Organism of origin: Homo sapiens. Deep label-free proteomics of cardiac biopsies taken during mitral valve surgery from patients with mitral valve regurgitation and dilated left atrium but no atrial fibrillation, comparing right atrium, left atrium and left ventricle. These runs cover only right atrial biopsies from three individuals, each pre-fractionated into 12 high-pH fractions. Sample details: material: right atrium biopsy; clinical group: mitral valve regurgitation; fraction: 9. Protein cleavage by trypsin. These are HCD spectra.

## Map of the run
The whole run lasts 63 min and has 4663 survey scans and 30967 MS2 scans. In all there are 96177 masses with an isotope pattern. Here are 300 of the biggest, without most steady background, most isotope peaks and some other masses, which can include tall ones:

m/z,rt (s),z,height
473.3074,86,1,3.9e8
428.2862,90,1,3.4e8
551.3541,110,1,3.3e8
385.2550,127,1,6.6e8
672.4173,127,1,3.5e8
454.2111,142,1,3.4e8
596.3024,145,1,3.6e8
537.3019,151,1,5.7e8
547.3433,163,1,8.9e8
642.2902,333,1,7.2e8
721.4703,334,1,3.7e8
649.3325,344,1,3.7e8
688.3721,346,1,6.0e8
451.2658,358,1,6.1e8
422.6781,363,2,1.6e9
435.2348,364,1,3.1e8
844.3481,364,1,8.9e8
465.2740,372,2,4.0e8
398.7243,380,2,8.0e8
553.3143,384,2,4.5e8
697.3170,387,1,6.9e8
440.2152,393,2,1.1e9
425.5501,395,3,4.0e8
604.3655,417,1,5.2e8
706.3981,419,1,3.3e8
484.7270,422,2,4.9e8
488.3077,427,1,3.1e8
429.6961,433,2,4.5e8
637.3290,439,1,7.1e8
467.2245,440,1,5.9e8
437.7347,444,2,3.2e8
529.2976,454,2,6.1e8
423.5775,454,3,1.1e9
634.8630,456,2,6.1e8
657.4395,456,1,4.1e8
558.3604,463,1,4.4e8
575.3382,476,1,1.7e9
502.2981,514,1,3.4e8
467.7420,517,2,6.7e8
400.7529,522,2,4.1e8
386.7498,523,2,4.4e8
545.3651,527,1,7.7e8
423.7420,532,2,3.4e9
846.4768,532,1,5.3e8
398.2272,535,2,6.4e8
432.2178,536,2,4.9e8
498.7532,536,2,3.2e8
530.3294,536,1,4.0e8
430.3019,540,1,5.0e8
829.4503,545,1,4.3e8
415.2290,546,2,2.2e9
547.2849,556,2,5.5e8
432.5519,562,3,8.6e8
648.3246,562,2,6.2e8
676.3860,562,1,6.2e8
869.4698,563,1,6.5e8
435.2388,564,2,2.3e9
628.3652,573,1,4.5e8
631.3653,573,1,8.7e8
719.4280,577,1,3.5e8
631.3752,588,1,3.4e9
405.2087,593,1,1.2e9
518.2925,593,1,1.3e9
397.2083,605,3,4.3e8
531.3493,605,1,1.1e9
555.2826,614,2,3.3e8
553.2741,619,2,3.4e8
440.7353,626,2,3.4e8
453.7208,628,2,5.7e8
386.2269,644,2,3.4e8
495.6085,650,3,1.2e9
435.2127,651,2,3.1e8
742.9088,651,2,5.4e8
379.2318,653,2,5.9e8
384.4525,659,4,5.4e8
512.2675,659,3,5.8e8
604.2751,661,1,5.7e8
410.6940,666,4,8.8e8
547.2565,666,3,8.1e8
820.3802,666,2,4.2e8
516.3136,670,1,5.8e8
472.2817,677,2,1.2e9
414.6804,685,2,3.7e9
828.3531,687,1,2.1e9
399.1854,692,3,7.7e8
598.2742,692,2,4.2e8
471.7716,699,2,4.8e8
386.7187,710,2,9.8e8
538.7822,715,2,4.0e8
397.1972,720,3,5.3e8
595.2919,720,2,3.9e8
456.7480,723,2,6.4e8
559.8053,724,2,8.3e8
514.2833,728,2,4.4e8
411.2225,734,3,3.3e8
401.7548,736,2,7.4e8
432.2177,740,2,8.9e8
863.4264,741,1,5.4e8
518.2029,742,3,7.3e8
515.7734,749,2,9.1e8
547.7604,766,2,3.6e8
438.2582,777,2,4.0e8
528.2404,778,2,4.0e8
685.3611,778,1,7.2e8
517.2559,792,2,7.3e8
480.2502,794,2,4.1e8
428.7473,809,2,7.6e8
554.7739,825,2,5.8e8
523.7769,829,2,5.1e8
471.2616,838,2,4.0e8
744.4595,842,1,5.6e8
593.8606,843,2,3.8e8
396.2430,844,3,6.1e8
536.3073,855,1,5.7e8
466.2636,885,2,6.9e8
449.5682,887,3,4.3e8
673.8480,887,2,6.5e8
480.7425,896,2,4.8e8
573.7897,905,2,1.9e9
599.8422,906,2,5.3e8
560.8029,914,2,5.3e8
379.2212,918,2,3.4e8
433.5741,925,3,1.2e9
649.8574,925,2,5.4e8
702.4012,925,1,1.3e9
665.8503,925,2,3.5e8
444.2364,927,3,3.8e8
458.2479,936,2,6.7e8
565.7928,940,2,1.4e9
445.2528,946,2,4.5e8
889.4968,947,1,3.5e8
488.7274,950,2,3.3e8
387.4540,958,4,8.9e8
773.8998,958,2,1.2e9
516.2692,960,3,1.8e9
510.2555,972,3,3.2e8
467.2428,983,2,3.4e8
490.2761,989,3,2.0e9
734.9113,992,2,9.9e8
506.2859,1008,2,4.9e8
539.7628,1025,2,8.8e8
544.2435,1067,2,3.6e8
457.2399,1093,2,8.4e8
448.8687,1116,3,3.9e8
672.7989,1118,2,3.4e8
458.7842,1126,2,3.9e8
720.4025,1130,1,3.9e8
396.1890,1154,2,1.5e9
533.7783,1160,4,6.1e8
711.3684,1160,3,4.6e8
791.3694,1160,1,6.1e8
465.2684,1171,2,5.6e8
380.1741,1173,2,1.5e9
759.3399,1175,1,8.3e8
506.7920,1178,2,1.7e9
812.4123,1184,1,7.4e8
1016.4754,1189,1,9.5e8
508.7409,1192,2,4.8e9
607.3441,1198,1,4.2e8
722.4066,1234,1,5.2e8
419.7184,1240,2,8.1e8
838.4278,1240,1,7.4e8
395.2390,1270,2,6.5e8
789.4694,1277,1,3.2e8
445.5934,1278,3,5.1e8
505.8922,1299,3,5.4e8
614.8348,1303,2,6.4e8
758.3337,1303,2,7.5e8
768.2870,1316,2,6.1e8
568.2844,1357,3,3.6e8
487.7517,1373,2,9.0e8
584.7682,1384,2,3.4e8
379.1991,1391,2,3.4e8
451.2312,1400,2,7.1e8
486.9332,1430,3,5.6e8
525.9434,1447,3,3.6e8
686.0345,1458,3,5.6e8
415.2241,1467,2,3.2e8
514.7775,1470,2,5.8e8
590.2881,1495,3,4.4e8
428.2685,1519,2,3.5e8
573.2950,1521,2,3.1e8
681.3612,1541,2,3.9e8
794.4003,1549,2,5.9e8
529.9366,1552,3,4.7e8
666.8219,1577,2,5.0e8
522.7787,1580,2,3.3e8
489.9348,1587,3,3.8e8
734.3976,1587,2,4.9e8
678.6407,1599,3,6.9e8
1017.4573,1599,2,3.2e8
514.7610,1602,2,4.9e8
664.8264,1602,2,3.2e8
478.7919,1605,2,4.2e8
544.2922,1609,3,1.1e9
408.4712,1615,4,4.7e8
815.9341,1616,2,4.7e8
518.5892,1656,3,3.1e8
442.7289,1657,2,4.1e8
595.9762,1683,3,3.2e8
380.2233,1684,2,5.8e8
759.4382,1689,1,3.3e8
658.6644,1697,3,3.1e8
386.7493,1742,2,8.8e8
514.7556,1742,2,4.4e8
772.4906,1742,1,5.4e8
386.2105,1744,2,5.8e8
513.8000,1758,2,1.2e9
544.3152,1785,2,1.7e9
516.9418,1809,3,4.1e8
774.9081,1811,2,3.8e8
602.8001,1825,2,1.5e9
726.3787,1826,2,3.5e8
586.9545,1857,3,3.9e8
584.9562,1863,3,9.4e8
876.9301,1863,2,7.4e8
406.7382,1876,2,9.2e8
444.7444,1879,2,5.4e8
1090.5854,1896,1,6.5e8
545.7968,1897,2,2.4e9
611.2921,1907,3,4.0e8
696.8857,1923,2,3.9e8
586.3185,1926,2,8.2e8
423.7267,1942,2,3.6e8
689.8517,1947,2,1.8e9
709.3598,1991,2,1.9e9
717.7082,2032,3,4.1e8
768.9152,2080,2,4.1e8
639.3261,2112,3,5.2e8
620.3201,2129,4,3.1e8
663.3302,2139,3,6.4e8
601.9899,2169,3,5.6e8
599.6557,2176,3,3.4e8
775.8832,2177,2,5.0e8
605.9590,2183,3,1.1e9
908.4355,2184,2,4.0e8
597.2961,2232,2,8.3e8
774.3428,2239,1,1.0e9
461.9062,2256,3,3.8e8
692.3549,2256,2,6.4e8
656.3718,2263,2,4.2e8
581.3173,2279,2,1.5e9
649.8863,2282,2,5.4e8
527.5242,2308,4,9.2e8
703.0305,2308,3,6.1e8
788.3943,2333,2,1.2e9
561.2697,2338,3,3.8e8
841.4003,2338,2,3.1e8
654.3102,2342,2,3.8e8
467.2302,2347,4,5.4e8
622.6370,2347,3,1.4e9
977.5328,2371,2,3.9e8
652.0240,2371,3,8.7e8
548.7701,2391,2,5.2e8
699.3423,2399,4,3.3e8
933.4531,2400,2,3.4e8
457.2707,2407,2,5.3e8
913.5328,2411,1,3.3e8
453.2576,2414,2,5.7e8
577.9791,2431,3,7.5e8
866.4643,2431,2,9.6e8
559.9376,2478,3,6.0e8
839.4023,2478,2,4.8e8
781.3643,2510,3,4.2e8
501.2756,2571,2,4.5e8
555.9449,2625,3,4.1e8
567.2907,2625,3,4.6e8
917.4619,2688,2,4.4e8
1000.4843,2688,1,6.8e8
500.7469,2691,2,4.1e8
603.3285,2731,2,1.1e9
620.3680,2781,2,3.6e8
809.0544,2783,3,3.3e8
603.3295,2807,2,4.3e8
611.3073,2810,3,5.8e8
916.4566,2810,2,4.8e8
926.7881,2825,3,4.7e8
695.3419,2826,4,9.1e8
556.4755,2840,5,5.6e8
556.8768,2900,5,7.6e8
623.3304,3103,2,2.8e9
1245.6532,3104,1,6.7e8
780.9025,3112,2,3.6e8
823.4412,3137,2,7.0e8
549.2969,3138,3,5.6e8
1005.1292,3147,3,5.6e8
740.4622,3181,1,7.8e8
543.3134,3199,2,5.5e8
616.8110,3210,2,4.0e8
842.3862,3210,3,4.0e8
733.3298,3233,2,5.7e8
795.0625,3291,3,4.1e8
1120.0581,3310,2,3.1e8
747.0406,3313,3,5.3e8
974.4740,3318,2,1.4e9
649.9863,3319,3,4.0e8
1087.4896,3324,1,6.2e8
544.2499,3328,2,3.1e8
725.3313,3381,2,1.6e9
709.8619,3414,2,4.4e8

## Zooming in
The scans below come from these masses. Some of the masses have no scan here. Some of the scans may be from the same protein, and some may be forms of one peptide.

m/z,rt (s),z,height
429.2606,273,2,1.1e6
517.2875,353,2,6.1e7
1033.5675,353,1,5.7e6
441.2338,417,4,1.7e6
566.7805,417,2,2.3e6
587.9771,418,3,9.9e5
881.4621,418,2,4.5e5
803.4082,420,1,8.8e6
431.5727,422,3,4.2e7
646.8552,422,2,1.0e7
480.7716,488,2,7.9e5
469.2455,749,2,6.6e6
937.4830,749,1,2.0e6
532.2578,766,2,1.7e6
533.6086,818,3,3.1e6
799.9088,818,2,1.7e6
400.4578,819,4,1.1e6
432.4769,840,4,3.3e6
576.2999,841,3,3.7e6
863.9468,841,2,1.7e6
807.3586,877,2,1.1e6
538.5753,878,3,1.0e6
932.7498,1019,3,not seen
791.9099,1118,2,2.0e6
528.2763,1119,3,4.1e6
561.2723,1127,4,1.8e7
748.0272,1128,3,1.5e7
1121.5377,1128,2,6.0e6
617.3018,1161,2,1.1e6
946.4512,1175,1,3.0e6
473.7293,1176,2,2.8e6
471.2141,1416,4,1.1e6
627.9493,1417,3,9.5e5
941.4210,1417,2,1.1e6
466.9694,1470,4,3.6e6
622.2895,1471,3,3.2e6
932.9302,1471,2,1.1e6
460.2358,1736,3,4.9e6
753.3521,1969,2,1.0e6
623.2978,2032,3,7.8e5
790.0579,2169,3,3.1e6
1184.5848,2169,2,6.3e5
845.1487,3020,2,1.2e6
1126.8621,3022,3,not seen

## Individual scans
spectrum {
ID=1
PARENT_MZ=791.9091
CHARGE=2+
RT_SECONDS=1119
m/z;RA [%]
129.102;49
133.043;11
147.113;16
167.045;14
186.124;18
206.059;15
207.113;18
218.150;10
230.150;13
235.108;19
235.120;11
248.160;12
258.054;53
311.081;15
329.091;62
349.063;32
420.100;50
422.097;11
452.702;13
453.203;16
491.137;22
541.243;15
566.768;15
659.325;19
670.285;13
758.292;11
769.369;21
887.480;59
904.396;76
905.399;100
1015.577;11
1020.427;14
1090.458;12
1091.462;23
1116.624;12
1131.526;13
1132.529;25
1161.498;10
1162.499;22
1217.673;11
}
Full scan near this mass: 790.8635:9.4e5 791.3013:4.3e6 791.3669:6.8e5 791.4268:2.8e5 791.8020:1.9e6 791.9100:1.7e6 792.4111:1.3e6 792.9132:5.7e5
Fragment annotation:
* 147.113 = y1+
* 248.160 = y2+
* 887.480 = y8+
* 1015.577 = y9+
* 1116.624 = y10+
* 1217.673 = y11+
* 235.108 = b2+
* 129.102 = y1-H2O+
* 230.150 = y2-H2O+
* 659.325 = b12-H2O++
* 207.113 = a2+
Possible peptides: {"SFMTTKPADVKETK": "99%"}
From: Cardiomyopathy-associated protein 5 (CMYA5, Q8N3K9)

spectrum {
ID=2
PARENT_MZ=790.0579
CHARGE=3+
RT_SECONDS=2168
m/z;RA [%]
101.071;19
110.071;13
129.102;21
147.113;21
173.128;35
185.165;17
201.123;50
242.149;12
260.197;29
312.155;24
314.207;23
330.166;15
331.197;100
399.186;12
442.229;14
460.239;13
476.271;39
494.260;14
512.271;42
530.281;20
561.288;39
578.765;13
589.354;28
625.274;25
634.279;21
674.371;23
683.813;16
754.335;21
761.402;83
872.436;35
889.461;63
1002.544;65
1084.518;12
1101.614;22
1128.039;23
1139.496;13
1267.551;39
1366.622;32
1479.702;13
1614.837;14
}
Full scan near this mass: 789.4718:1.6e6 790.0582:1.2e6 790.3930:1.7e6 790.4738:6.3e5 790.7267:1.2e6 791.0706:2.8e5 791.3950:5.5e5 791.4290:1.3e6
Fragment annotation:
* 147.113 = y1+
* 331.197 = y3+
* 460.239 = y4+
* 561.288 = y5+
* 674.371 = y6+
* 761.402 = y7+
* 889.461 = y8+
* 1002.544 = y9+
* 1101.614 = y10+
* 1614.837 = y15+
* 1084.518 = y20++
* 1128.039 = y21++
* 201.123 = b2+
* 330.166 = b3+
* 754.335 = b7+
* 1139.496 = b11+
* 1267.551 = b12+
* 634.279 = b12++
* 1366.622 = b13+
* 683.813 = b13++
* 1479.702 = b14+
* 129.102 = y1-H2O+
* 442.229 = y4-H2O+
* 872.436 = y8-NH3+
* 312.155 = b3-H2O+
* 625.274 = b12-H2O++
* 173.128 = a2+
* 242.149 = internal LQ
* 101.071 = imm(Q)
* 110.071 = imm(H)
Possible peptides: {"LSEETGHPNSSQVLQSITEPSK": "99%"}
From: Cardiomyopathy-associated protein 5 (CMYA5, Q8N3K9)

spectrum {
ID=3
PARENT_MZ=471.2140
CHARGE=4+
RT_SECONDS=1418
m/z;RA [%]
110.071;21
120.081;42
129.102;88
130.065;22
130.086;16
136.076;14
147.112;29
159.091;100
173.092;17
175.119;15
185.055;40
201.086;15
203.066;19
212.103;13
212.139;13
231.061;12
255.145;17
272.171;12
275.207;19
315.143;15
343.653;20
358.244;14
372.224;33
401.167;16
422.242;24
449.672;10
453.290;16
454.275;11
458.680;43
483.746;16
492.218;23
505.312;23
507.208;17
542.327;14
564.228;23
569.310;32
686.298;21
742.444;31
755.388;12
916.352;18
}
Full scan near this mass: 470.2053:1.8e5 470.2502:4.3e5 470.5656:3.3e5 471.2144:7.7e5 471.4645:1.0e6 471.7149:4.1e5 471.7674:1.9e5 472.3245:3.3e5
Fragment annotation:
* 147.112 = y1+
* 275.207 = y2+
* 422.242 = y3+
* 569.310 = y4+
* 755.388 = y5+
* 483.746 = y7++
* 231.061 = b2+
* 401.167 = b7++
* 916.352 = b8+
* 458.680 = b8++
* 507.208 = b9++
* 564.228 = b10++
* 129.102 = y1-H2O+
* 130.086 = y1-NH3+
* 358.244 = y3-CH4SO+
* 505.312 = y4-CH4SO+
* 449.672 = b8-H2O++
* 203.066 = a2+
* 212.103 = internal PN
* 492.218 = internal YRGD
* 110.071 = imm(H)
* 120.081 = imm(F)
* 136.076 = imm(Y)
* 159.091 = imm(W)
Possible peptides: {"N(deam)DGHYRGDPNWFM(ox)KK": "95%"}
From: Transgelin (TAGLN, Q01995)

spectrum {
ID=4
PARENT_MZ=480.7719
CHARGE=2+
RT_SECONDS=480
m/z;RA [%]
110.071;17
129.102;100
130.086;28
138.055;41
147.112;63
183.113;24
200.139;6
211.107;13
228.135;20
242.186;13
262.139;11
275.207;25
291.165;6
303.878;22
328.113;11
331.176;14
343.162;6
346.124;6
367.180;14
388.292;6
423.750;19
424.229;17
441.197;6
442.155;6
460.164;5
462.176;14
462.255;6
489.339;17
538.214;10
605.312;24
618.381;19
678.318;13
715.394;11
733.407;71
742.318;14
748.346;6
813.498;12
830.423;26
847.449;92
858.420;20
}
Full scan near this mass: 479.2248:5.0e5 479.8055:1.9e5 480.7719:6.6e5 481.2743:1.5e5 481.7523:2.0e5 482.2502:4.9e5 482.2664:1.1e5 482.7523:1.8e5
Fragment annotation:
* 147.112 = y1+
* 275.207 = y2+
* 388.292 = y3+
* 489.339 = y4+
* 618.381 = y5+
* 733.407 = y6+
* 847.449 = y7+
* 424.229 = y7++
* 228.135 = b2+
* 343.162 = b3+
* 129.102 = y1-H2O+
* 130.086 = y1-NH3+
* 715.394 = y6-H2O+
* 830.423 = y7-NH3+
* 211.107 = b2-NH3+
* 200.139 = a2+
* 242.186 = internal IK
* 328.113 = internal DET-H2O
* 346.124 = internal DET
* 460.164 = internal NDET
Possible peptides: {"LNDETIKK": "99%"}
From: E3 ubiquitin-protein ligase MYCBP2 (MYCBP2, O75592)

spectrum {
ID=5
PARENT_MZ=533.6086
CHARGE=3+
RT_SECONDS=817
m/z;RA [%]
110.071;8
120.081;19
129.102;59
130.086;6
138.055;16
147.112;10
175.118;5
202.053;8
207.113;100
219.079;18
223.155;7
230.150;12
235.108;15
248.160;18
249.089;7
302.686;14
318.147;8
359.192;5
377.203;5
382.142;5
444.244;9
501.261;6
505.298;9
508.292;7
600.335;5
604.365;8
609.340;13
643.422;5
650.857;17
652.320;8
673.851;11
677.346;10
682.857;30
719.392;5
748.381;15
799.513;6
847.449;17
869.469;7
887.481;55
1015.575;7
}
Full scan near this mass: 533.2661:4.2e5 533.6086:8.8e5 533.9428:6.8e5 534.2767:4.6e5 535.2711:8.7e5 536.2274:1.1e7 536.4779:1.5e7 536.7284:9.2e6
Compared with scan 1, the neutral mass is about 16.00 Da heavier. Recurring here: scan 1's b2+, y1+, y2+, y8+ and y9+.
Fragment annotation:
* 147.112 = y1+
* 248.160 = y2+
* 377.203 = y3+
* 505.298 = y4+
* 604.365 = y5+
* 302.686 = y5++
* 719.392 = y6+
* 887.481 = y8+
* 444.244 = y8++
* 1015.575 = y9+
* 508.292 = y9++
* 609.340 = y11++
* 682.857 = y12++
* 235.108 = b2+
* 382.142 = b3+
* 129.102 = y1-H2O+
* 130.086 = y1-NH3+
* 230.150 = y2-H2O+
* 359.192 = y3-H2O+
* 869.469 = y8-H2O+
* 600.335 = y11-H2O++
* 650.857 = y12-CH4SO++
* 673.851 = y12-H2O++
* 318.147 = b3-CH4SO+
* 207.113 = a2+
* 249.089 = internal M(ox)T
* 120.081 = imm(F)
Possible peptides: {"SFM(ox)TTKPADVKETK": "99%"}
From: Cardiomyopathy-associated protein 5 (CMYA5, Q8N3K9)

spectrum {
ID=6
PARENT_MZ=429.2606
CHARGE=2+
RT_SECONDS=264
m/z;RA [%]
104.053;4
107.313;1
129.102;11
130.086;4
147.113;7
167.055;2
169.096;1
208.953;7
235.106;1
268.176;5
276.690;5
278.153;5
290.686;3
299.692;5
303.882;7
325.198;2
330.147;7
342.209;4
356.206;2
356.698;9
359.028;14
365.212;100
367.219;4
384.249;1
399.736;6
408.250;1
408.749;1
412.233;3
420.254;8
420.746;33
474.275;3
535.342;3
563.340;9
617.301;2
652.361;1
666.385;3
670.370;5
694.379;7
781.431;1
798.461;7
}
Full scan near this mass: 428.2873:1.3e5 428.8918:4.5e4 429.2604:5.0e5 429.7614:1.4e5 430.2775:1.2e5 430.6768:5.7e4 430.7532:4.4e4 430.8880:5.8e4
Fragment annotation:
* 147.113 = y1+
* 278.153 = y2+
* 474.275 = y4+
* 384.249 = b3+
* 290.686 = b5++
* 356.206 = b6++
* 129.102 = y1-H2O+
* 130.086 = y1-NH3+
* 367.219 = b3-NH3+
* 563.340 = b5-NH3+
* 694.379 = b6-NH3+
* 420.254 = precursor-H2O++
* 420.746 = precursor-NH3++
* 325.198 = internal ARP
* 104.053 = imm(M)
Possible peptides: {"RARPVMK": "80%"}
From: Small ribosomal subunit protein uS9m (MRPS9, P82933), if the peptide is right

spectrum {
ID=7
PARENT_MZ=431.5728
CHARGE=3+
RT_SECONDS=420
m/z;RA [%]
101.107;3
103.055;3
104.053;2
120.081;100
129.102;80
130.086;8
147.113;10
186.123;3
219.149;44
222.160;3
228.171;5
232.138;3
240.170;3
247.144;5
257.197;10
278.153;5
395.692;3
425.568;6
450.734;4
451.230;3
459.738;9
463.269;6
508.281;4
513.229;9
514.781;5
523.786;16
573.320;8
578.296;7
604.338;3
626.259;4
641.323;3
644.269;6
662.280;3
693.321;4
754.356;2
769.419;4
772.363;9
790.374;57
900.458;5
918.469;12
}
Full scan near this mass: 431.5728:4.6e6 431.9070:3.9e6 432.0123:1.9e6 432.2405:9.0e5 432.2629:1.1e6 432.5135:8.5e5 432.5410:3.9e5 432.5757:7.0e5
Fragment annotation:
* 147.113 = y1+
* 278.153 = y2+
* 463.269 = y4+
* 232.138 = y4++
* 578.296 = y5+
* 693.321 = y6+
* 790.374 = y7+
* 395.692 = y7++
* 918.469 = y8+
* 459.738 = y8++
* 523.786 = y9++
* 573.320 = y10++
* 247.144 = b2+
* 508.281 = b9++
* 129.102 = y1-H2O+
* 130.086 = y1-NH3+
* 772.363 = y7-H2O+
* 900.458 = y8-H2O+
* 450.734 = y8-H2O++
* 451.230 = y8-NH3++
* 514.781 = y9-H2O++
* 219.149 = a2+
* 425.568 = precursor-H2O+++
* 186.123 = internal GK
* 228.171 = internal VK
* 257.197 = internal KK
* 513.229 = internal PDDGK
* 644.269 = internal PDDGKM
* 101.107 = imm(K)
* 104.053 = imm(M)
* 120.081 = imm(F)
Possible peptides: {"FVKKPDDGKMK": "99%"}
From: Lactoylglutathione lyase (GLO1, Q04760)

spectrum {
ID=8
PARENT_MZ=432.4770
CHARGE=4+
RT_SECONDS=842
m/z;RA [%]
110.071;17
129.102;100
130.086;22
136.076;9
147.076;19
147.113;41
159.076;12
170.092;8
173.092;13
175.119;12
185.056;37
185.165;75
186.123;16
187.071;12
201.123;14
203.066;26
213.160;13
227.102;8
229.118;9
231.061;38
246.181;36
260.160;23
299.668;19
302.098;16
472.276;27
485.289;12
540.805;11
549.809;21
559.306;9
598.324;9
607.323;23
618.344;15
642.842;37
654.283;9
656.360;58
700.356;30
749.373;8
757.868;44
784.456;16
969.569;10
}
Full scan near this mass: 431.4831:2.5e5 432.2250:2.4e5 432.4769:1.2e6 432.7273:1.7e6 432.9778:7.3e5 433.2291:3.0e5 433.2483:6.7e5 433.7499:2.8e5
Fragment annotation:
* 147.113 = y1+
* 246.181 = y2+
* 472.276 = y4+
* 559.306 = y5+
* 656.360 = y6+
* 784.456 = y7+
* 969.569 = y9+
* 485.289 = y9++
* 549.809 = y10++
* 607.323 = y11++
* 642.842 = y12++
* 700.356 = y13++
* 757.868 = y14++
* 213.160 = b2+
* 129.102 = y1-H2O+
* 130.086 = y1-NH3+
* 540.805 = y10-H2O++
* 598.324 = y11-H2O++
* 185.165 = a2+
* 159.076 = internal DA-CO
* 186.123 = internal GK
* 187.071 = internal DA
* 201.123 = internal ID-CO
* 203.066 = internal DD-CO
* 227.102 = internal PE
* 229.118 = internal ID
* 231.061 = internal DD
* 302.098 = internal DDA
Possible peptides: {"VIDDADEGKKPSPEVK": "99%"}
From: Cardiomyopathy-associated protein 5 (CMYA5, Q8N3K9)

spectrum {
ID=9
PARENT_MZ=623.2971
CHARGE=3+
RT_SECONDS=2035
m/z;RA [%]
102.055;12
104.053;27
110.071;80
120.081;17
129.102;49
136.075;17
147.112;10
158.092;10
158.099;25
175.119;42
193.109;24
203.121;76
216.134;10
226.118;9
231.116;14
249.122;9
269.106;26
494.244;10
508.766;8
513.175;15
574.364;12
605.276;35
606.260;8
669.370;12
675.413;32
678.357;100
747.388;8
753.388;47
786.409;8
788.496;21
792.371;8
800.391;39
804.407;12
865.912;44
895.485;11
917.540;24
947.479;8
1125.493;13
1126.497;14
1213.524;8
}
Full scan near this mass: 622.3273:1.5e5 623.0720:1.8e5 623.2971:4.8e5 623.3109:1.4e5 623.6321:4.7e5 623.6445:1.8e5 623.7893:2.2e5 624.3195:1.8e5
Fragment annotation:
* 175.119 = y1+
* 508.766 = y8++
* 678.357 = y11++
* 800.391 = y13++
* 865.912 = y14++
* 269.106 = b2+
* 513.175 = b4+
* 158.092 = y1-NH3+
* 226.118 = internal PQ
* 102.055 = imm(E)
* 104.053 = imm(M)
* 110.071 = imm(H)
Possible peptides: {"HMEDPLEMERSPQLR": "90%"}
From: Cytoglobin (CYGB, Q8WWM9)

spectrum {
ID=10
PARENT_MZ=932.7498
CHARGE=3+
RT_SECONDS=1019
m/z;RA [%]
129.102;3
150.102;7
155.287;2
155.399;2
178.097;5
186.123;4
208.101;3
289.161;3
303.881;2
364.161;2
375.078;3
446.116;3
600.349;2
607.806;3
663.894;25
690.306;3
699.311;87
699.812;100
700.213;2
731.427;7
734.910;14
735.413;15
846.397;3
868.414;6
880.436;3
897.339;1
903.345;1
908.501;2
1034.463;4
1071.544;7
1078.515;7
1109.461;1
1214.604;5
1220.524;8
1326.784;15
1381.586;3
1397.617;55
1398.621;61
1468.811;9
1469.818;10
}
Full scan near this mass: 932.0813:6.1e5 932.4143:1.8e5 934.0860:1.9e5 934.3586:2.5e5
Fragment annotation: no ion series assigned
Possible peptides: no reliable match

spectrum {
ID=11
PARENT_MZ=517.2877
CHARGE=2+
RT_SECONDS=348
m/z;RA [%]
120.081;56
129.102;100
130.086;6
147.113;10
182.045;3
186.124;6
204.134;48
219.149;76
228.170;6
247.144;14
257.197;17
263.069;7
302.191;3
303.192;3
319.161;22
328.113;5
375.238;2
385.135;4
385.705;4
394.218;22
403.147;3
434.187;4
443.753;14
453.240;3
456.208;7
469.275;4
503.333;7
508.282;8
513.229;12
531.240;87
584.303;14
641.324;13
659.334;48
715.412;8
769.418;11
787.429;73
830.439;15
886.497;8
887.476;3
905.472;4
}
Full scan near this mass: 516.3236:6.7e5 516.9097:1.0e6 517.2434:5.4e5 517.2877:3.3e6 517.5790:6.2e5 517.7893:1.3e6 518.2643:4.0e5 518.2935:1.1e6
Relative to scan 7, this peptide measures about 259.14 Da lighter. Shared peaks include that scan's b2+ and y1+. Shifted by that mass: that scan's y4+ to 204.134 (y2+ here), y5+ to 319.161 (y3+ here), y6+ to 434.187 (y4+ here), y7+ to 531.240 (y5+ here), y8+ to 659.334 (y6+ here).
Fragment annotation:
* 147.113 = y1+
* 204.134 = y2+
* 319.161 = y3+
* 434.187 = y4+
* 531.240 = y5+
* 659.334 = y6+
* 787.429 = y7+
* 394.218 = y7++
* 886.497 = y8+
* 443.753 = y8++
* 247.144 = b2+
* 375.238 = b3+
* 503.333 = b4+
* 715.412 = b6+
* 830.439 = b7+
* 129.102 = y1-H2O+
* 130.086 = y1-NH3+
* 186.124 = y2-H2O+
* 513.229 = y5-H2O+
* 641.324 = y6-H2O+
* 769.418 = y7-H2O+
* 385.705 = y7-NH3++
* 219.149 = a2+
* 508.282 = precursor-H2O++
* 228.170 = internal VK
* 257.197 = internal KK
* 328.113 = internal PDD
* 385.135 = internal PDDG
* 456.208 = internal KPDD
* 469.275 = internal KKPD
* 120.081 = imm(F)
Possible peptides: {"FVKKPDDGK": "99%"}
From: Lactoylglutathione lyase (GLO1, Q04760)

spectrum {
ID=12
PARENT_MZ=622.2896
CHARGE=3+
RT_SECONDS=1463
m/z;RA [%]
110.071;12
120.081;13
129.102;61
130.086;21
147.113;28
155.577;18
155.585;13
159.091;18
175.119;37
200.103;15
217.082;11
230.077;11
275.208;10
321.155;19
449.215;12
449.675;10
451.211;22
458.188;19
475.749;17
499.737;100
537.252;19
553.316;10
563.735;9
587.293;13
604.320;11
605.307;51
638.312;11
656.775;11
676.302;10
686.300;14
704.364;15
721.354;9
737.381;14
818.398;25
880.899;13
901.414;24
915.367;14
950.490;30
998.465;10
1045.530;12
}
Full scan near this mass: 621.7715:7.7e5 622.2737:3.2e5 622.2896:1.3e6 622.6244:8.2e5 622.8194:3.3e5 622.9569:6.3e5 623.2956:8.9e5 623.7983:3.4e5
Fragment annotation:
* 147.113 = y1+
* 275.208 = y2+
* 553.316 = y4+
* 950.490 = y7+
* 475.749 = y7++
* 721.354 = y11++
* 818.398 = y13++
* 230.077 = b2+
* 915.367 = b8+
* 458.188 = b8++
* 563.735 = b10++
* 656.775 = b11++
* 129.102 = y1-H2O+
* 130.086 = y1-NH3+
* 449.675 = b8-NH3++
* 110.071 = imm(H)
* 120.081 = imm(F)
* 159.091 = imm(W)
Possible peptides: {"NDGHYRGDPNWFMKK": "99%"}
From: Transgelin (TAGLN, Q01995)

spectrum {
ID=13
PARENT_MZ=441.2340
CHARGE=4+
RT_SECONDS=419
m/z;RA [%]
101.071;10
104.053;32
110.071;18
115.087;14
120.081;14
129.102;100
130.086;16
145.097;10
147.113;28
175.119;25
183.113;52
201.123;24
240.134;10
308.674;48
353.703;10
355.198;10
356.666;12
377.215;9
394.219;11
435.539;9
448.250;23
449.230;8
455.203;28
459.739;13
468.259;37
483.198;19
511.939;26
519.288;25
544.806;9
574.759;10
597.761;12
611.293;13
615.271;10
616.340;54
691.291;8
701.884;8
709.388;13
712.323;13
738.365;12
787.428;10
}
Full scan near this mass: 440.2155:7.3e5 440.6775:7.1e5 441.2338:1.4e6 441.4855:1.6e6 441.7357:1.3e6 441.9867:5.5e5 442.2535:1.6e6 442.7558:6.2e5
Fragment annotation:
* 175.119 = y1+
* 377.215 = y3+
* 448.250 = y4+
* 519.288 = y5+
* 616.340 = y6+
* 308.674 = y6++
* 544.806 = y10++
* 701.884 = y13++
* 468.259 = y13+++
* 511.939 = y14+++
* 201.123 = a2+
* 240.134 = internal PAA
* 104.053 = imm(M)
Possible peptides: {"EVMGEKKESKPAATTR": "99%"}
From: Mitochondrial inner membrane m-AAA protease component AFG3L2 (AFG3L2, Q9Y4W6)

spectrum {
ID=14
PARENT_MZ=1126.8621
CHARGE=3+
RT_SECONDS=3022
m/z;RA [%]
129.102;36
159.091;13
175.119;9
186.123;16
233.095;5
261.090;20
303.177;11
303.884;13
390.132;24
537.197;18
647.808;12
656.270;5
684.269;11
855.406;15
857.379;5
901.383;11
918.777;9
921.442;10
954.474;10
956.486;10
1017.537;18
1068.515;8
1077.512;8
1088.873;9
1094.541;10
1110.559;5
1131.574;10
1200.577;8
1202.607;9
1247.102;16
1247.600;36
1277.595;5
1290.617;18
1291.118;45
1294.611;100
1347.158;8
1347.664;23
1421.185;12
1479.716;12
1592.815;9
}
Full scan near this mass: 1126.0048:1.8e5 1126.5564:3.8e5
Fragment annotation:
* 175.119 = y1+
* 303.177 = y2+
* 855.406 = y7+
* 954.474 = y8+
* 1068.515 = y9+
* 1294.611 = y11+
* 647.808 = y11++
* 1479.716 = y13+
* 1592.815 = y14+
* 1247.102 = y21++
* 1290.617 = y22++
* 1347.158 = y23++
* 261.090 = b2+
* 390.132 = b3+
* 537.197 = b4+
* 684.269 = b5+
* 1277.595 = y11-NH3+
* 233.095 = a2+
* 656.270 = a5+
* 186.123 = internal GK
* 159.091 = imm(W)
* 1247.600 = y21++ iso1
* 1291.118 = y22++ iso1
* 1347.664 = y23++ iso1
Possible peptides: {"MEEFFISPKDENWMLGKPENVASQHEQR with an M+2 precursor": "65%", "MEEFFISPKDEN(deam)WMLGKPENVASQHEQR with an M+1 precursor": "35%"}
From: Cardiomyopathy-associated protein 5 (CMYA5, Q8N3K9)

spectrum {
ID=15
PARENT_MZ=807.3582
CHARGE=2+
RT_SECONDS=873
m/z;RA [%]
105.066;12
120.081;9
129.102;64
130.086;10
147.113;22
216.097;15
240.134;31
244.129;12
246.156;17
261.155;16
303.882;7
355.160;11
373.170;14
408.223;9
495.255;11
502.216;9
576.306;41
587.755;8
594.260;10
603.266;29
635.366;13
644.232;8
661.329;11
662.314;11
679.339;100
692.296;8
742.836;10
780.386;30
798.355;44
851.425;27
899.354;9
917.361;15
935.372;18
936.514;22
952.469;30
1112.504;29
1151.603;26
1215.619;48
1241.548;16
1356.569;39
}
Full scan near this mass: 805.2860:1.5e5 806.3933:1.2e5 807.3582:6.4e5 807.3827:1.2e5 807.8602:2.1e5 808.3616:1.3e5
Fragment annotation:
* 147.113 = y1+
* 261.155 = y2+
* 408.223 = y3+
* 495.255 = y4+
* 679.339 = y6+
* 780.386 = y7+
* 851.425 = y8+
* 952.469 = y9+
* 1112.504 = y10+
* 1241.548 = y11+
* 1356.569 = y12+
* 742.836 = y13++
* 373.170 = b3+
* 502.216 = b4+
* 935.372 = b8+
* 129.102 = y1-H2O+
* 130.086 = y1-NH3+
* 244.129 = y2-NH3+
* 661.329 = y6-H2O+
* 662.314 = y6-NH3+
* 240.134 = b2-H2O+
* 355.160 = b3-H2O+
* 644.232 = b5-H2O+
* 917.361 = b8-H2O+
* 798.355 = precursor-H2O++
* 120.081 = imm(F)
Possible peptides: {"EKDEC(cam)TATPSSFNK": "99%"}
From: Dystonin (DST, Q03001)

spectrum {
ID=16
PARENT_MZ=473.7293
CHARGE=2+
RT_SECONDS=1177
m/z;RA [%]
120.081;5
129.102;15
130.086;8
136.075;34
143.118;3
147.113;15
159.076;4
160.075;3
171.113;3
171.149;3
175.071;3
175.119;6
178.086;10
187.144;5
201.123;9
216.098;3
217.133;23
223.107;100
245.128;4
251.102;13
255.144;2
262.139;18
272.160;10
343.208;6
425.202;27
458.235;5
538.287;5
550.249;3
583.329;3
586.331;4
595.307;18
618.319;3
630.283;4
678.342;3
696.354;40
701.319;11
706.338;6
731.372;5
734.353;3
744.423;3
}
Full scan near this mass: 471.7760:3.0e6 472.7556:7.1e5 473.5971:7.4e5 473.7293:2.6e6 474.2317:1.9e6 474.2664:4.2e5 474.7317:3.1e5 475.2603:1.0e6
Fragment annotation:
* 147.113 = y1+
* 262.139 = y2+
* 425.202 = y3+
* 538.287 = y4+
* 595.307 = y5+
* 696.354 = y6+
* 251.102 = b2+
* 129.102 = y1-H2O+
* 130.086 = y1-NH3+
* 678.342 = y6-H2O+
* 223.107 = a2+
* 143.118 = internal GI-CO
* 159.076 = internal TG
* 171.113 = internal GI
* 272.160 = internal TGI
* 136.075 = imm(Y)
Possible peptides: {"SYTGIYDK": "99%"}
From: Cardiomyopathy-associated protein 5 (CMYA5, Q8N3K9)

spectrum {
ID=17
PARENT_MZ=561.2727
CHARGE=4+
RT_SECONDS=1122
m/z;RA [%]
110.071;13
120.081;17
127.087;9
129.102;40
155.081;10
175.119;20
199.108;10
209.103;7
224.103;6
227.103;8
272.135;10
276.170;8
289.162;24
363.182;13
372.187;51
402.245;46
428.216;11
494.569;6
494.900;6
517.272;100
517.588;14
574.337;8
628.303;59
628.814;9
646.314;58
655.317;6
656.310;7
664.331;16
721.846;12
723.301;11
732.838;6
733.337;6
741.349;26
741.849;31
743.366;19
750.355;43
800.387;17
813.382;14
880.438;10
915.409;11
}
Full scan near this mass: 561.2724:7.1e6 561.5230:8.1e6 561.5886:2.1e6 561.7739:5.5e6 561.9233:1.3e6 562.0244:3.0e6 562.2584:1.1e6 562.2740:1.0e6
Fragment annotation:
* 175.119 = y1+
* 289.162 = y2+
* 402.245 = y3+
* 517.272 = y4+
* 646.314 = y5+
* 743.366 = y6+
* 372.187 = y6++
* 800.387 = y7+
* 915.409 = y8+
* 656.310 = y17+++
* 276.170 = b2+
* 574.337 = b5+
* 628.814 = b10++
* 664.331 = b11++
* 721.846 = b12++
* 750.355 = b13++
* 272.135 = y2-NH3+
* 628.303 = y5-H2O+
* 363.182 = y6-H2O++
* 741.349 = b13-H2O++
* 741.849 = b13-NH3++
* 127.087 = internal GP-CO
* 155.081 = internal GP
* 199.108 = internal PE-CO
* 227.103 = internal PE
* 110.071 = imm(H)
* 120.081 = imm(F)
Possible peptides: {"KFQGIKHEC(cam)QAN(deam)GPEDLNR": "99%"}
From: Destrin (DSTN, P60981)

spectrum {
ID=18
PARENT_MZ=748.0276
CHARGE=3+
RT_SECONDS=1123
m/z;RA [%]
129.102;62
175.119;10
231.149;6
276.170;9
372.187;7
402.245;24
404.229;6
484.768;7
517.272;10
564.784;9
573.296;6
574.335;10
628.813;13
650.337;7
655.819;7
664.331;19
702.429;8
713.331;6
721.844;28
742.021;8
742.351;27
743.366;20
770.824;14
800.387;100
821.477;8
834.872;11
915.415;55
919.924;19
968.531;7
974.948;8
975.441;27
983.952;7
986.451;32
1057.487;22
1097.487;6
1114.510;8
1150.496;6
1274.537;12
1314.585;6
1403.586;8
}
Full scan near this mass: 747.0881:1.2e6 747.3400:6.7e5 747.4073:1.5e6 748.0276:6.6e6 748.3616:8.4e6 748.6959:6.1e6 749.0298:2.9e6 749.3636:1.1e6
The same neutral mass as scan 17, in a different charge state and at about the same time. The peaks in common include that scan's b12++, y1+, y3+, y4+, y6+, y6++, y7+ and y8+.
Fragment annotation:
* 175.119 = y1+
* 402.245 = y3+
* 517.272 = y4+
* 743.366 = y6+
* 372.187 = y6++
* 800.387 = y7+
* 915.415 = y8+
* 986.451 = y9+
* 1114.510 = y10+
* 1274.537 = y11+
* 1403.586 = y12+
* 770.824 = y13++
* 834.872 = y14++
* 919.924 = y16++
* 983.952 = y17++
* 1057.487 = y18++
* 276.170 = b2+
* 404.229 = b3+
* 574.335 = b5+
* 702.429 = b6+
* 968.531 = b8+
* 484.768 = b8++
* 564.784 = b9++
* 628.813 = b10++
* 664.331 = b11++
* 721.844 = b12++
* 1097.487 = y10-NH3+
* 974.948 = y17-H2O++
* 975.441 = y17-NH3++
* 821.477 = b7-H2O+
* 655.819 = b11-NH3++
* 713.331 = b12-NH3++
* 742.021 = precursor-H2O+++
* 742.351 = precursor-NH3+++
Possible peptides: {"KFQGIKHEC(cam)QAN(deam)GPEDLNR": "99%"}
From: Destrin (DSTN, P60981)

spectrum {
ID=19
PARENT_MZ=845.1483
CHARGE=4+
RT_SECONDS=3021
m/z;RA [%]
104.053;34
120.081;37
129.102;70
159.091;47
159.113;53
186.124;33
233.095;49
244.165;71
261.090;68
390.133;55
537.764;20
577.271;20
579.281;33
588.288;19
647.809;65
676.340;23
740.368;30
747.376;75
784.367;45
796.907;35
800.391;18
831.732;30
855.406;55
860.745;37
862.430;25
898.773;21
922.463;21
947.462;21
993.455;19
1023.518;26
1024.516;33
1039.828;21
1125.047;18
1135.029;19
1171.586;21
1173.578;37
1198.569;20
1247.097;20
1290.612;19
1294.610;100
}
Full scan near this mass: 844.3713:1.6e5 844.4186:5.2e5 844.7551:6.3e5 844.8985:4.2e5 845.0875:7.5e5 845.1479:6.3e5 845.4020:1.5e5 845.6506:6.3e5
Fragment annotation:
* 784.367 = y6+
* 855.406 = y7+
* 1294.610 = y11+
* 647.809 = y11++
* 740.368 = y13++
* 796.907 = y14++
* 862.430 = y15++
* 1198.569 = y20++
* 1247.097 = y21++
* 831.732 = y21+++
* 1290.612 = y22++
* 860.745 = y22+++
* 947.462 = y24+++
* 261.090 = b2+
* 390.133 = b3+
* 233.095 = a2+
* 186.124 = internal GK
* 104.053 = imm(M)
* 120.081 = imm(F)
* 159.091 = imm(W)
Possible peptides: {"MEEFFISPKDENWMLGKPENVASQHEQR with an M+1 precursor": "90%"}
From: Cardiomyopathy-associated protein 5 (CMYA5, Q8N3K9)

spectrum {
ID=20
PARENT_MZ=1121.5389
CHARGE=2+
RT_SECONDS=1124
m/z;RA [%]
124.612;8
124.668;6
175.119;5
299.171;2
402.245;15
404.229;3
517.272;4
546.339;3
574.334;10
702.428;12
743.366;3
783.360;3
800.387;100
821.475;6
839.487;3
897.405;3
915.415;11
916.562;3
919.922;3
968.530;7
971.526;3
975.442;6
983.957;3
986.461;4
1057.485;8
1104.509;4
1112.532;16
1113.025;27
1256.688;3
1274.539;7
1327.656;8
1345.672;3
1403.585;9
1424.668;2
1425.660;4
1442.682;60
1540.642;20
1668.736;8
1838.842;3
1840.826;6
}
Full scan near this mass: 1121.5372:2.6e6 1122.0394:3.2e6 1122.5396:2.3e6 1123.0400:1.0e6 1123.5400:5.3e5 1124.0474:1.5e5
The same neutral mass as scan 17, at another charge and at about the same time. The peaks in common include scan 17's b5+, y1+, y3+, y4+, y6+, y7+ and y8+.
Fragment annotation:
* 175.119 = y1+
* 402.245 = y3+
* 517.272 = y4+
* 743.366 = y6+
* 800.387 = y7+
* 915.415 = y8+
* 986.461 = y9+
* 1274.539 = y11+
* 1403.585 = y12+
* 1540.642 = y13+
* 1668.736 = y14+
* 1838.842 = y16+
* 919.922 = y16++
* 983.957 = y17++
* 1057.485 = y18++
* 404.229 = b3+
* 574.334 = b5+
* 702.428 = b6+
* 839.487 = b7+
* 968.530 = b8+
* 1327.656 = b11+
* 1442.682 = b12+
* 1840.826 = b16+
* 783.360 = y7-NH3+
* 897.405 = y8-H2O+
* 975.442 = y17-NH3++
* 821.475 = b7-H2O+
* 1424.668 = b12-H2O+
* 1425.660 = b12-NH3+
* 546.339 = a5+
* 1112.532 = precursor-H2O++
* 1113.025 = precursor-NH3++
* 299.171 = internal QGI
Possible peptides: {"KFQGIKHEC(cam)QAN(deam)GPEDLNR": "99%"}
From: Destrin (DSTN, P60981)

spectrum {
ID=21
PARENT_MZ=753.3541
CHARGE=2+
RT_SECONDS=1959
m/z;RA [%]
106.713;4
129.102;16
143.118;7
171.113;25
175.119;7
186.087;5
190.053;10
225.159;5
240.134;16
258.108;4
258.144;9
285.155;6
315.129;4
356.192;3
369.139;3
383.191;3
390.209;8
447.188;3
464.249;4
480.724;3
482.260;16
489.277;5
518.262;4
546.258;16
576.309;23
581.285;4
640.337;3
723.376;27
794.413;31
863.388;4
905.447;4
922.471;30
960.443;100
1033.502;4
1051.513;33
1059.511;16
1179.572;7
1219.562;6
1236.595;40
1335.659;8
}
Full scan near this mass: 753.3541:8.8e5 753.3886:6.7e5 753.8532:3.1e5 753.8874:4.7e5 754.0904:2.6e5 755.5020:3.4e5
Fragment annotation:
* 175.119 = y1+
* 863.388 = y7+
* 960.443 = y8+
* 480.724 = y8++
* 1059.511 = y9+
* 190.053 = b1+
* 447.188 = b3+
* 546.258 = b4+
* 383.191 = b3-CH4SO+
* 482.260 = b4-CH4SO+
* 518.262 = a4+
Possible peptides: {"(ac)-M(ox)EKVPGEMEIER": "90%"}
From: Cytoglobin (CYGB, Q8WWM9)
Likely interfering peptide: VAVGQEQAFSVNTR, charge 2, m/z 753.39; its peaks: b2+ 171.113, y3+ 390.209, y4+ 489.277, y5+ 576.309, y6+ 723.376, y7+ 794.413, y8+ 922.471, y9+ 1051.513, y10+ 1179.572, y11+ 1236.595, y12+ 1335.659

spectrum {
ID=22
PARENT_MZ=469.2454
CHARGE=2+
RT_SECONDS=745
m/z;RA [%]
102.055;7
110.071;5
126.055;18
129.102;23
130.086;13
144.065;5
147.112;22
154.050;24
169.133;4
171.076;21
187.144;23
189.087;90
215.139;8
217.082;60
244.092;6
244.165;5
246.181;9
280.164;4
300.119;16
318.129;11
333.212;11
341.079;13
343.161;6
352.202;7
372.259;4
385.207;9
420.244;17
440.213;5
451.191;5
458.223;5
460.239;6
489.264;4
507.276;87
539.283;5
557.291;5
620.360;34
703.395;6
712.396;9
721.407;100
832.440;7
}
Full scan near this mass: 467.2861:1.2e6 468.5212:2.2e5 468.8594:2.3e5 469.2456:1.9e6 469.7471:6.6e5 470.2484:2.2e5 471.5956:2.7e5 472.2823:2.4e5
Fragment annotation:
* 147.112 = y1+
* 246.181 = y2+
* 333.212 = y3+
* 420.244 = y4+
* 507.276 = y5+
* 620.360 = y6+
* 721.407 = y7+
* 217.082 = b2+
* 318.129 = b3+
* 129.102 = y1-H2O+
* 130.086 = y1-NH3+
* 489.264 = y5-H2O+
* 703.395 = y7-H2O+
* 352.202 = y7-H2O++
* 832.440 = y8-H2O+
* 300.119 = b3-H2O+
* 189.087 = a2+
* 460.239 = precursor-H2O++
* 187.144 = internal TI-CO
* 215.139 = internal TI
* 102.055 = imm(E)
Possible peptides: {"SETISSSVK": "99%"}
From: Cardiomyopathy-associated protein 5 (CMYA5, Q8N3K9)

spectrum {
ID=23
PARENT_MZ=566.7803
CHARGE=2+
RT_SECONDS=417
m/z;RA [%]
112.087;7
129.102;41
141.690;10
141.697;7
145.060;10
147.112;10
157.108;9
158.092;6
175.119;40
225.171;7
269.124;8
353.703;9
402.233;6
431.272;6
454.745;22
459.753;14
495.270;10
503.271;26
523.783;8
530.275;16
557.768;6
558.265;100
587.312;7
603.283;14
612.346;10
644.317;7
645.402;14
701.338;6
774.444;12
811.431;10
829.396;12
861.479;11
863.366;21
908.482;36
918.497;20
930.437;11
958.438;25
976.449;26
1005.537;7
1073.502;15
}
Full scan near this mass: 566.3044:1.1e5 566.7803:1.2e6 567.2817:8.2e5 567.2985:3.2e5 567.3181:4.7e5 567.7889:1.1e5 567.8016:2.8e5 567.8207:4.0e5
Fragment annotation:
* 175.119 = y1+
* 603.283 = y5+
* 863.366 = y7+
* 976.449 = y8+
* 530.275 = b4+
* 644.317 = b5+
* 701.338 = b6+
* 829.396 = b7+
* 958.438 = b8+
* 157.108 = y1-H2O+
* 158.092 = y1-NH3+
* 557.768 = precursor-H2O++
* 558.265 = precursor-NH3++
* 112.087 = imm(R-NH3)
Possible peptides: {"RIMENGQER": "99%"}
From: DnaJ homolog subfamily B member 2 (DNAJB2, P25686)

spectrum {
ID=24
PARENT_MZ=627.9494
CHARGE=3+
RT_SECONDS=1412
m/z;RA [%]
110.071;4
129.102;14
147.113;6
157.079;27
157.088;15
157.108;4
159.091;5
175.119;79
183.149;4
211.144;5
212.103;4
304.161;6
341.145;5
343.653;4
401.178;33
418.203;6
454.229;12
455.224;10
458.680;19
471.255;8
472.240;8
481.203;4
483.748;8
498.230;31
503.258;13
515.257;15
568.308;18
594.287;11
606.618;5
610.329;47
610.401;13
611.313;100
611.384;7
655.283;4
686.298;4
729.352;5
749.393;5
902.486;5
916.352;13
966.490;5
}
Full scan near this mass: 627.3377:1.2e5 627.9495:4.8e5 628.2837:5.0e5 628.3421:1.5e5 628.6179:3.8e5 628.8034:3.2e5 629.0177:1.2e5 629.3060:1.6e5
Fragment annotation:
* 147.113 = y1+
* 966.490 = y7+
* 483.748 = y7++
* 729.352 = y11++
* 916.352 = b8+
* 458.680 = b8++
* 129.102 = y1-H2O+
* 902.486 = y7-CH4SO+
* 606.618 = precursor-CH4SO+++
* 110.071 = imm(H)
* 159.091 = imm(W)
Possible peptides: {"N(deam)DGHYRGDPNWFM(ox)KK": "45%", "N(deam)DGHYRGDPNW(ox)FMKK": "10%"}
From: Transgelin (TAGLN, Q01995), if the peptide is right

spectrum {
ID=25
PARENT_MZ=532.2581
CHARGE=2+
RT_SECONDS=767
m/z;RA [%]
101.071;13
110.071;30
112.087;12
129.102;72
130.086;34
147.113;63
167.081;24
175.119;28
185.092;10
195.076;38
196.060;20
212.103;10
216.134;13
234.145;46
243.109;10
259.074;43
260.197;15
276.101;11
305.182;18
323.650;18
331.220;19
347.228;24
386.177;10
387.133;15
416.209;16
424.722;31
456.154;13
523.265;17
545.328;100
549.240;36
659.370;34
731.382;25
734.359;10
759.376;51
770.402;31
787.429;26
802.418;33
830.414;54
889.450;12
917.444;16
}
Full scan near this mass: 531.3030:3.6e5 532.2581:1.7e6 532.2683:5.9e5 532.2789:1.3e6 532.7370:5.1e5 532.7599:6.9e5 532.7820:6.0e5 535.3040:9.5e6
Fragment annotation:
* 147.113 = y1+
* 260.197 = y2+
* 347.228 = y3+
* 545.328 = y5+
* 659.370 = y6+
* 787.429 = y7+
* 129.102 = y1-H2O+
* 130.086 = y1-NH3+
* 770.402 = y7-NH3+
* 917.444 = y8-NH3+
* 259.074 = b2-H2O+
* 387.133 = b3-H2O+
* 101.071 = imm(Q)
Possible peptides: {"EM(ox)QNPTSLK": "99%"}
From: Cardiomyopathy-associated protein 5 (CMYA5, Q8N3K9)
Likely interfering peptide: NRDYPLASK, charge 2, m/z 532.28; its peaks: y2+ 234.145, y3+ 305.182, b3+ 386.177, b4+ 549.240, b6+ 759.376, b7+ 830.414

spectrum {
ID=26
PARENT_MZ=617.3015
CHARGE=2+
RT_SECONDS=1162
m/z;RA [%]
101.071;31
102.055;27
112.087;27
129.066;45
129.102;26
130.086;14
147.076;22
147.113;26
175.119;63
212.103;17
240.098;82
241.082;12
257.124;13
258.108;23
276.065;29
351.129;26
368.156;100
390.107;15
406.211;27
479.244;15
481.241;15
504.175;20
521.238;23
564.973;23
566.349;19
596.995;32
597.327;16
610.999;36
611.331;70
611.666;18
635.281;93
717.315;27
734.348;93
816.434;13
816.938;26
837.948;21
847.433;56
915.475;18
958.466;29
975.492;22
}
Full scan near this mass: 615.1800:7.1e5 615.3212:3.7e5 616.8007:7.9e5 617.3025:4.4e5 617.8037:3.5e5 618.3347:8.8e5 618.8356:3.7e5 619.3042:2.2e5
Fragment annotation:
* 147.113 = y1+
* 406.211 = y3+
* 521.238 = y4+
* 635.281 = y5+
* 734.348 = y6+
* 847.433 = y7+
* 975.492 = y8+
* 258.108 = b2+
* 129.102 = y1-H2O+
* 130.086 = y1-NH3+
* 958.466 = y8-NH3+
* 479.244 = y8-H2O++
* 240.098 = b2-H2O+
* 241.082 = b2-NH3+
* 368.156 = b3-H2O+
* 481.241 = b4-H2O+
* 102.055 = a1+
* 257.124 = internal QQ
* 276.065 = internal DC(cam)
* 390.107 = internal NDC(cam)
* 101.071 = imm(Q)
Possible peptides: {"EQQLVNDC(cam)VK with an M+1 precursor": "99%"}
From: Trafficking kinesin-binding protein 1 (TRAK1, Q9UPV9)

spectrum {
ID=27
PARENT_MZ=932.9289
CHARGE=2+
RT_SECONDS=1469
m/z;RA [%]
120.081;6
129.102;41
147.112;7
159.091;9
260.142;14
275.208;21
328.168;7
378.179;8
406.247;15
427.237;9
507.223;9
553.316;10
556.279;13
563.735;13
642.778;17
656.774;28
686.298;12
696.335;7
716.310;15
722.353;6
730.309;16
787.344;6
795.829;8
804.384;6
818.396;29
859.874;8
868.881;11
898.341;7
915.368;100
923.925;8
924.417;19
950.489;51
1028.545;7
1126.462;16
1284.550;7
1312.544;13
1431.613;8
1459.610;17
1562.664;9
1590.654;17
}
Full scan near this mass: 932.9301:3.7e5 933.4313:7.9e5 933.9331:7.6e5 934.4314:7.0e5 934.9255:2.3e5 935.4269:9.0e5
The same neutral mass as scan 12, at another charge and at about the same time. Recurring here: scan 12's b8+, b10++, b11++, y1+, y2+, y4+, y7+ and y13++.
Fragment annotation:
* 147.112 = y1+
* 275.208 = y2+
* 406.247 = y3+
* 553.316 = y4+
* 950.489 = y7+
* 818.396 = y13++
* 915.368 = b8+
* 1126.462 = b10+
* 563.735 = b10++
* 1312.544 = b11+
* 656.774 = b11++
* 1459.610 = b12+
* 730.309 = b12++
* 1590.654 = b13+
* 795.829 = b13++
* 859.874 = b14++
* 129.102 = y1-H2O+
* 898.341 = b8-NH3+
* 1284.550 = a11+
* 1431.613 = a12+
* 1562.664 = a13+
* 923.925 = precursor-H2O++
* 924.417 = precursor-NH3++
* 260.142 = internal MK
* 804.384 = internal PNWFMK
* 120.081 = imm(F)
* 159.091 = imm(W)
Possible peptides: {"NDGHYRGDPNWFMKK": "99%"}
From: Transgelin (TAGLN, Q01995)

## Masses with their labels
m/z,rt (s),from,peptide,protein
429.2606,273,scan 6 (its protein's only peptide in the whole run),RARPVMK (uncertain),"MRPS9, if the peptide is right (rests on one peptide)"
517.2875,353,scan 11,FVKKPDDGK,GLO1
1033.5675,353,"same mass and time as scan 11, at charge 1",FVKKPDDGK,GLO1
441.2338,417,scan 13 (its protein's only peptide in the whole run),EVMGEKKESKPAATTR,AFG3L2 (rests on one peptide)
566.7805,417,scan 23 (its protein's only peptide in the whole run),RIMENGQER,DNAJB2 (rests on one peptide)
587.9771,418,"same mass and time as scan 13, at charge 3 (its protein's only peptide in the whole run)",EVMGEKKESKPAATTR,AFG3L2 (rests on one peptide)
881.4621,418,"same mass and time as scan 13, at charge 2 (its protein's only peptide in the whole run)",EVMGEKKESKPAATTR,AFG3L2 (rests on one peptide)
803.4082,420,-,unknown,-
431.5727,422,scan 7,FVKKPDDGKMK,GLO1
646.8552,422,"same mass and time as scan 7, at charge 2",FVKKPDDGKMK,GLO1
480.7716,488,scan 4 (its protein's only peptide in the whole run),LNDETIKK,MYCBP2 (rests on one peptide)
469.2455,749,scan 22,SETISSSVK,CMYA5
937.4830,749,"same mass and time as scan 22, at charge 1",SETISSSVK,CMYA5
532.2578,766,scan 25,EM(ox)QNPTSLK,CMYA5
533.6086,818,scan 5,SFM(ox)TTKPADVKETK,CMYA5
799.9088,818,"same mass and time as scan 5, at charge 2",SFM(ox)TTKPADVKETK,CMYA5
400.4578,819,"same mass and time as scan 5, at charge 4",SFM(ox)TTKPADVKETK,CMYA5
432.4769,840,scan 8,VIDDADEGKKPSPEVK,CMYA5
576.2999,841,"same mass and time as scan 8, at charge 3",VIDDADEGKKPSPEVK,CMYA5
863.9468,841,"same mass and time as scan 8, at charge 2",VIDDADEGKKPSPEVK,CMYA5
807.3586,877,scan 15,EKDEC(cam)TATPSSFNK,DST
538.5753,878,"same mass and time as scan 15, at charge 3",EKDEC(cam)TATPSSFNK,DST
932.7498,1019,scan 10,unknown,-
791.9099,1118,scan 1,SFMTTKPADVKETK,CMYA5
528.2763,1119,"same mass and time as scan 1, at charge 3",SFMTTKPADVKETK,CMYA5
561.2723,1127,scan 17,KFQGIKHEC(cam)QAN(deam)GPEDLNR,DSTN
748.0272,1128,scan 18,KFQGIKHEC(cam)QAN(deam)GPEDLNR,DSTN
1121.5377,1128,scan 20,KFQGIKHEC(cam)QAN(deam)GPEDLNR,DSTN
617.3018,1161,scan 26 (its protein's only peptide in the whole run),EQQLVNDC(cam)VK with an M+1 precursor,TRAK1 (rests on one peptide)
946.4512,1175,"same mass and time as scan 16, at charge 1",SYTGIYDK,CMYA5
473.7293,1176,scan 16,SYTGIYDK,CMYA5
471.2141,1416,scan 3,N(deam)DGHYRGDPNWFM(ox)KK,TAGLN
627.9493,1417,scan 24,N(deam)DGHYRGDPNWFM(ox)KK (only a guess),"TAGLN, if the peptide is right"
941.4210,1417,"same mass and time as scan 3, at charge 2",N(deam)DGHYRGDPNWFM(ox)KK,TAGLN
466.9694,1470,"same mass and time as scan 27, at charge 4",NDGHYRGDPNWFMKK,TAGLN
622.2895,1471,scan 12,NDGHYRGDPNWFMKK,TAGLN
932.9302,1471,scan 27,NDGHYRGDPNWFMKK,TAGLN
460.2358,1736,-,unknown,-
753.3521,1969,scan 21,(ac)-M(ox)EKVPGEMEIER,CYGB
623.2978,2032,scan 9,HMEDPLEMERSPQLR,CYGB
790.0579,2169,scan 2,LSEETGHPNSSQVLQSITEPSK,CMYA5
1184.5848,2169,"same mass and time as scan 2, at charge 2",LSEETGHPNSSQVLQSITEPSK,CMYA5
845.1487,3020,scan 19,MEEFFISPKDENWMLGKPENVASQHEQR with an M+1 precursor,CMYA5
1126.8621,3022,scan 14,MEEFFISPKDENWMLGKPENVASQHEQR with an M+2 precursor (uncertain),CMYA5

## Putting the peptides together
- Scans 1, 2, 5, 8, 14, 16, 19, 22 and 25: 7 peptides of Cardiomyopathy-associated protein 5 (CMYA5, Q8N3K9). These scans cover residues 184-191, 1790-1811, 1868-1909, 2062-2070, 2112-2127 and 2432-2440 of its 4069 residues.
- Scans 7 and 11: 2 peptides of Lactoylglutathione lyase (GLO1, Q04760). These scans cover residues 149-159 of its 184 residues.
- Scans 9 and 21: 2 peptides of Cytoglobin (CYGB, Q8WWM9). These scans cover residues 1-12 and 65-79 of its 190 residues.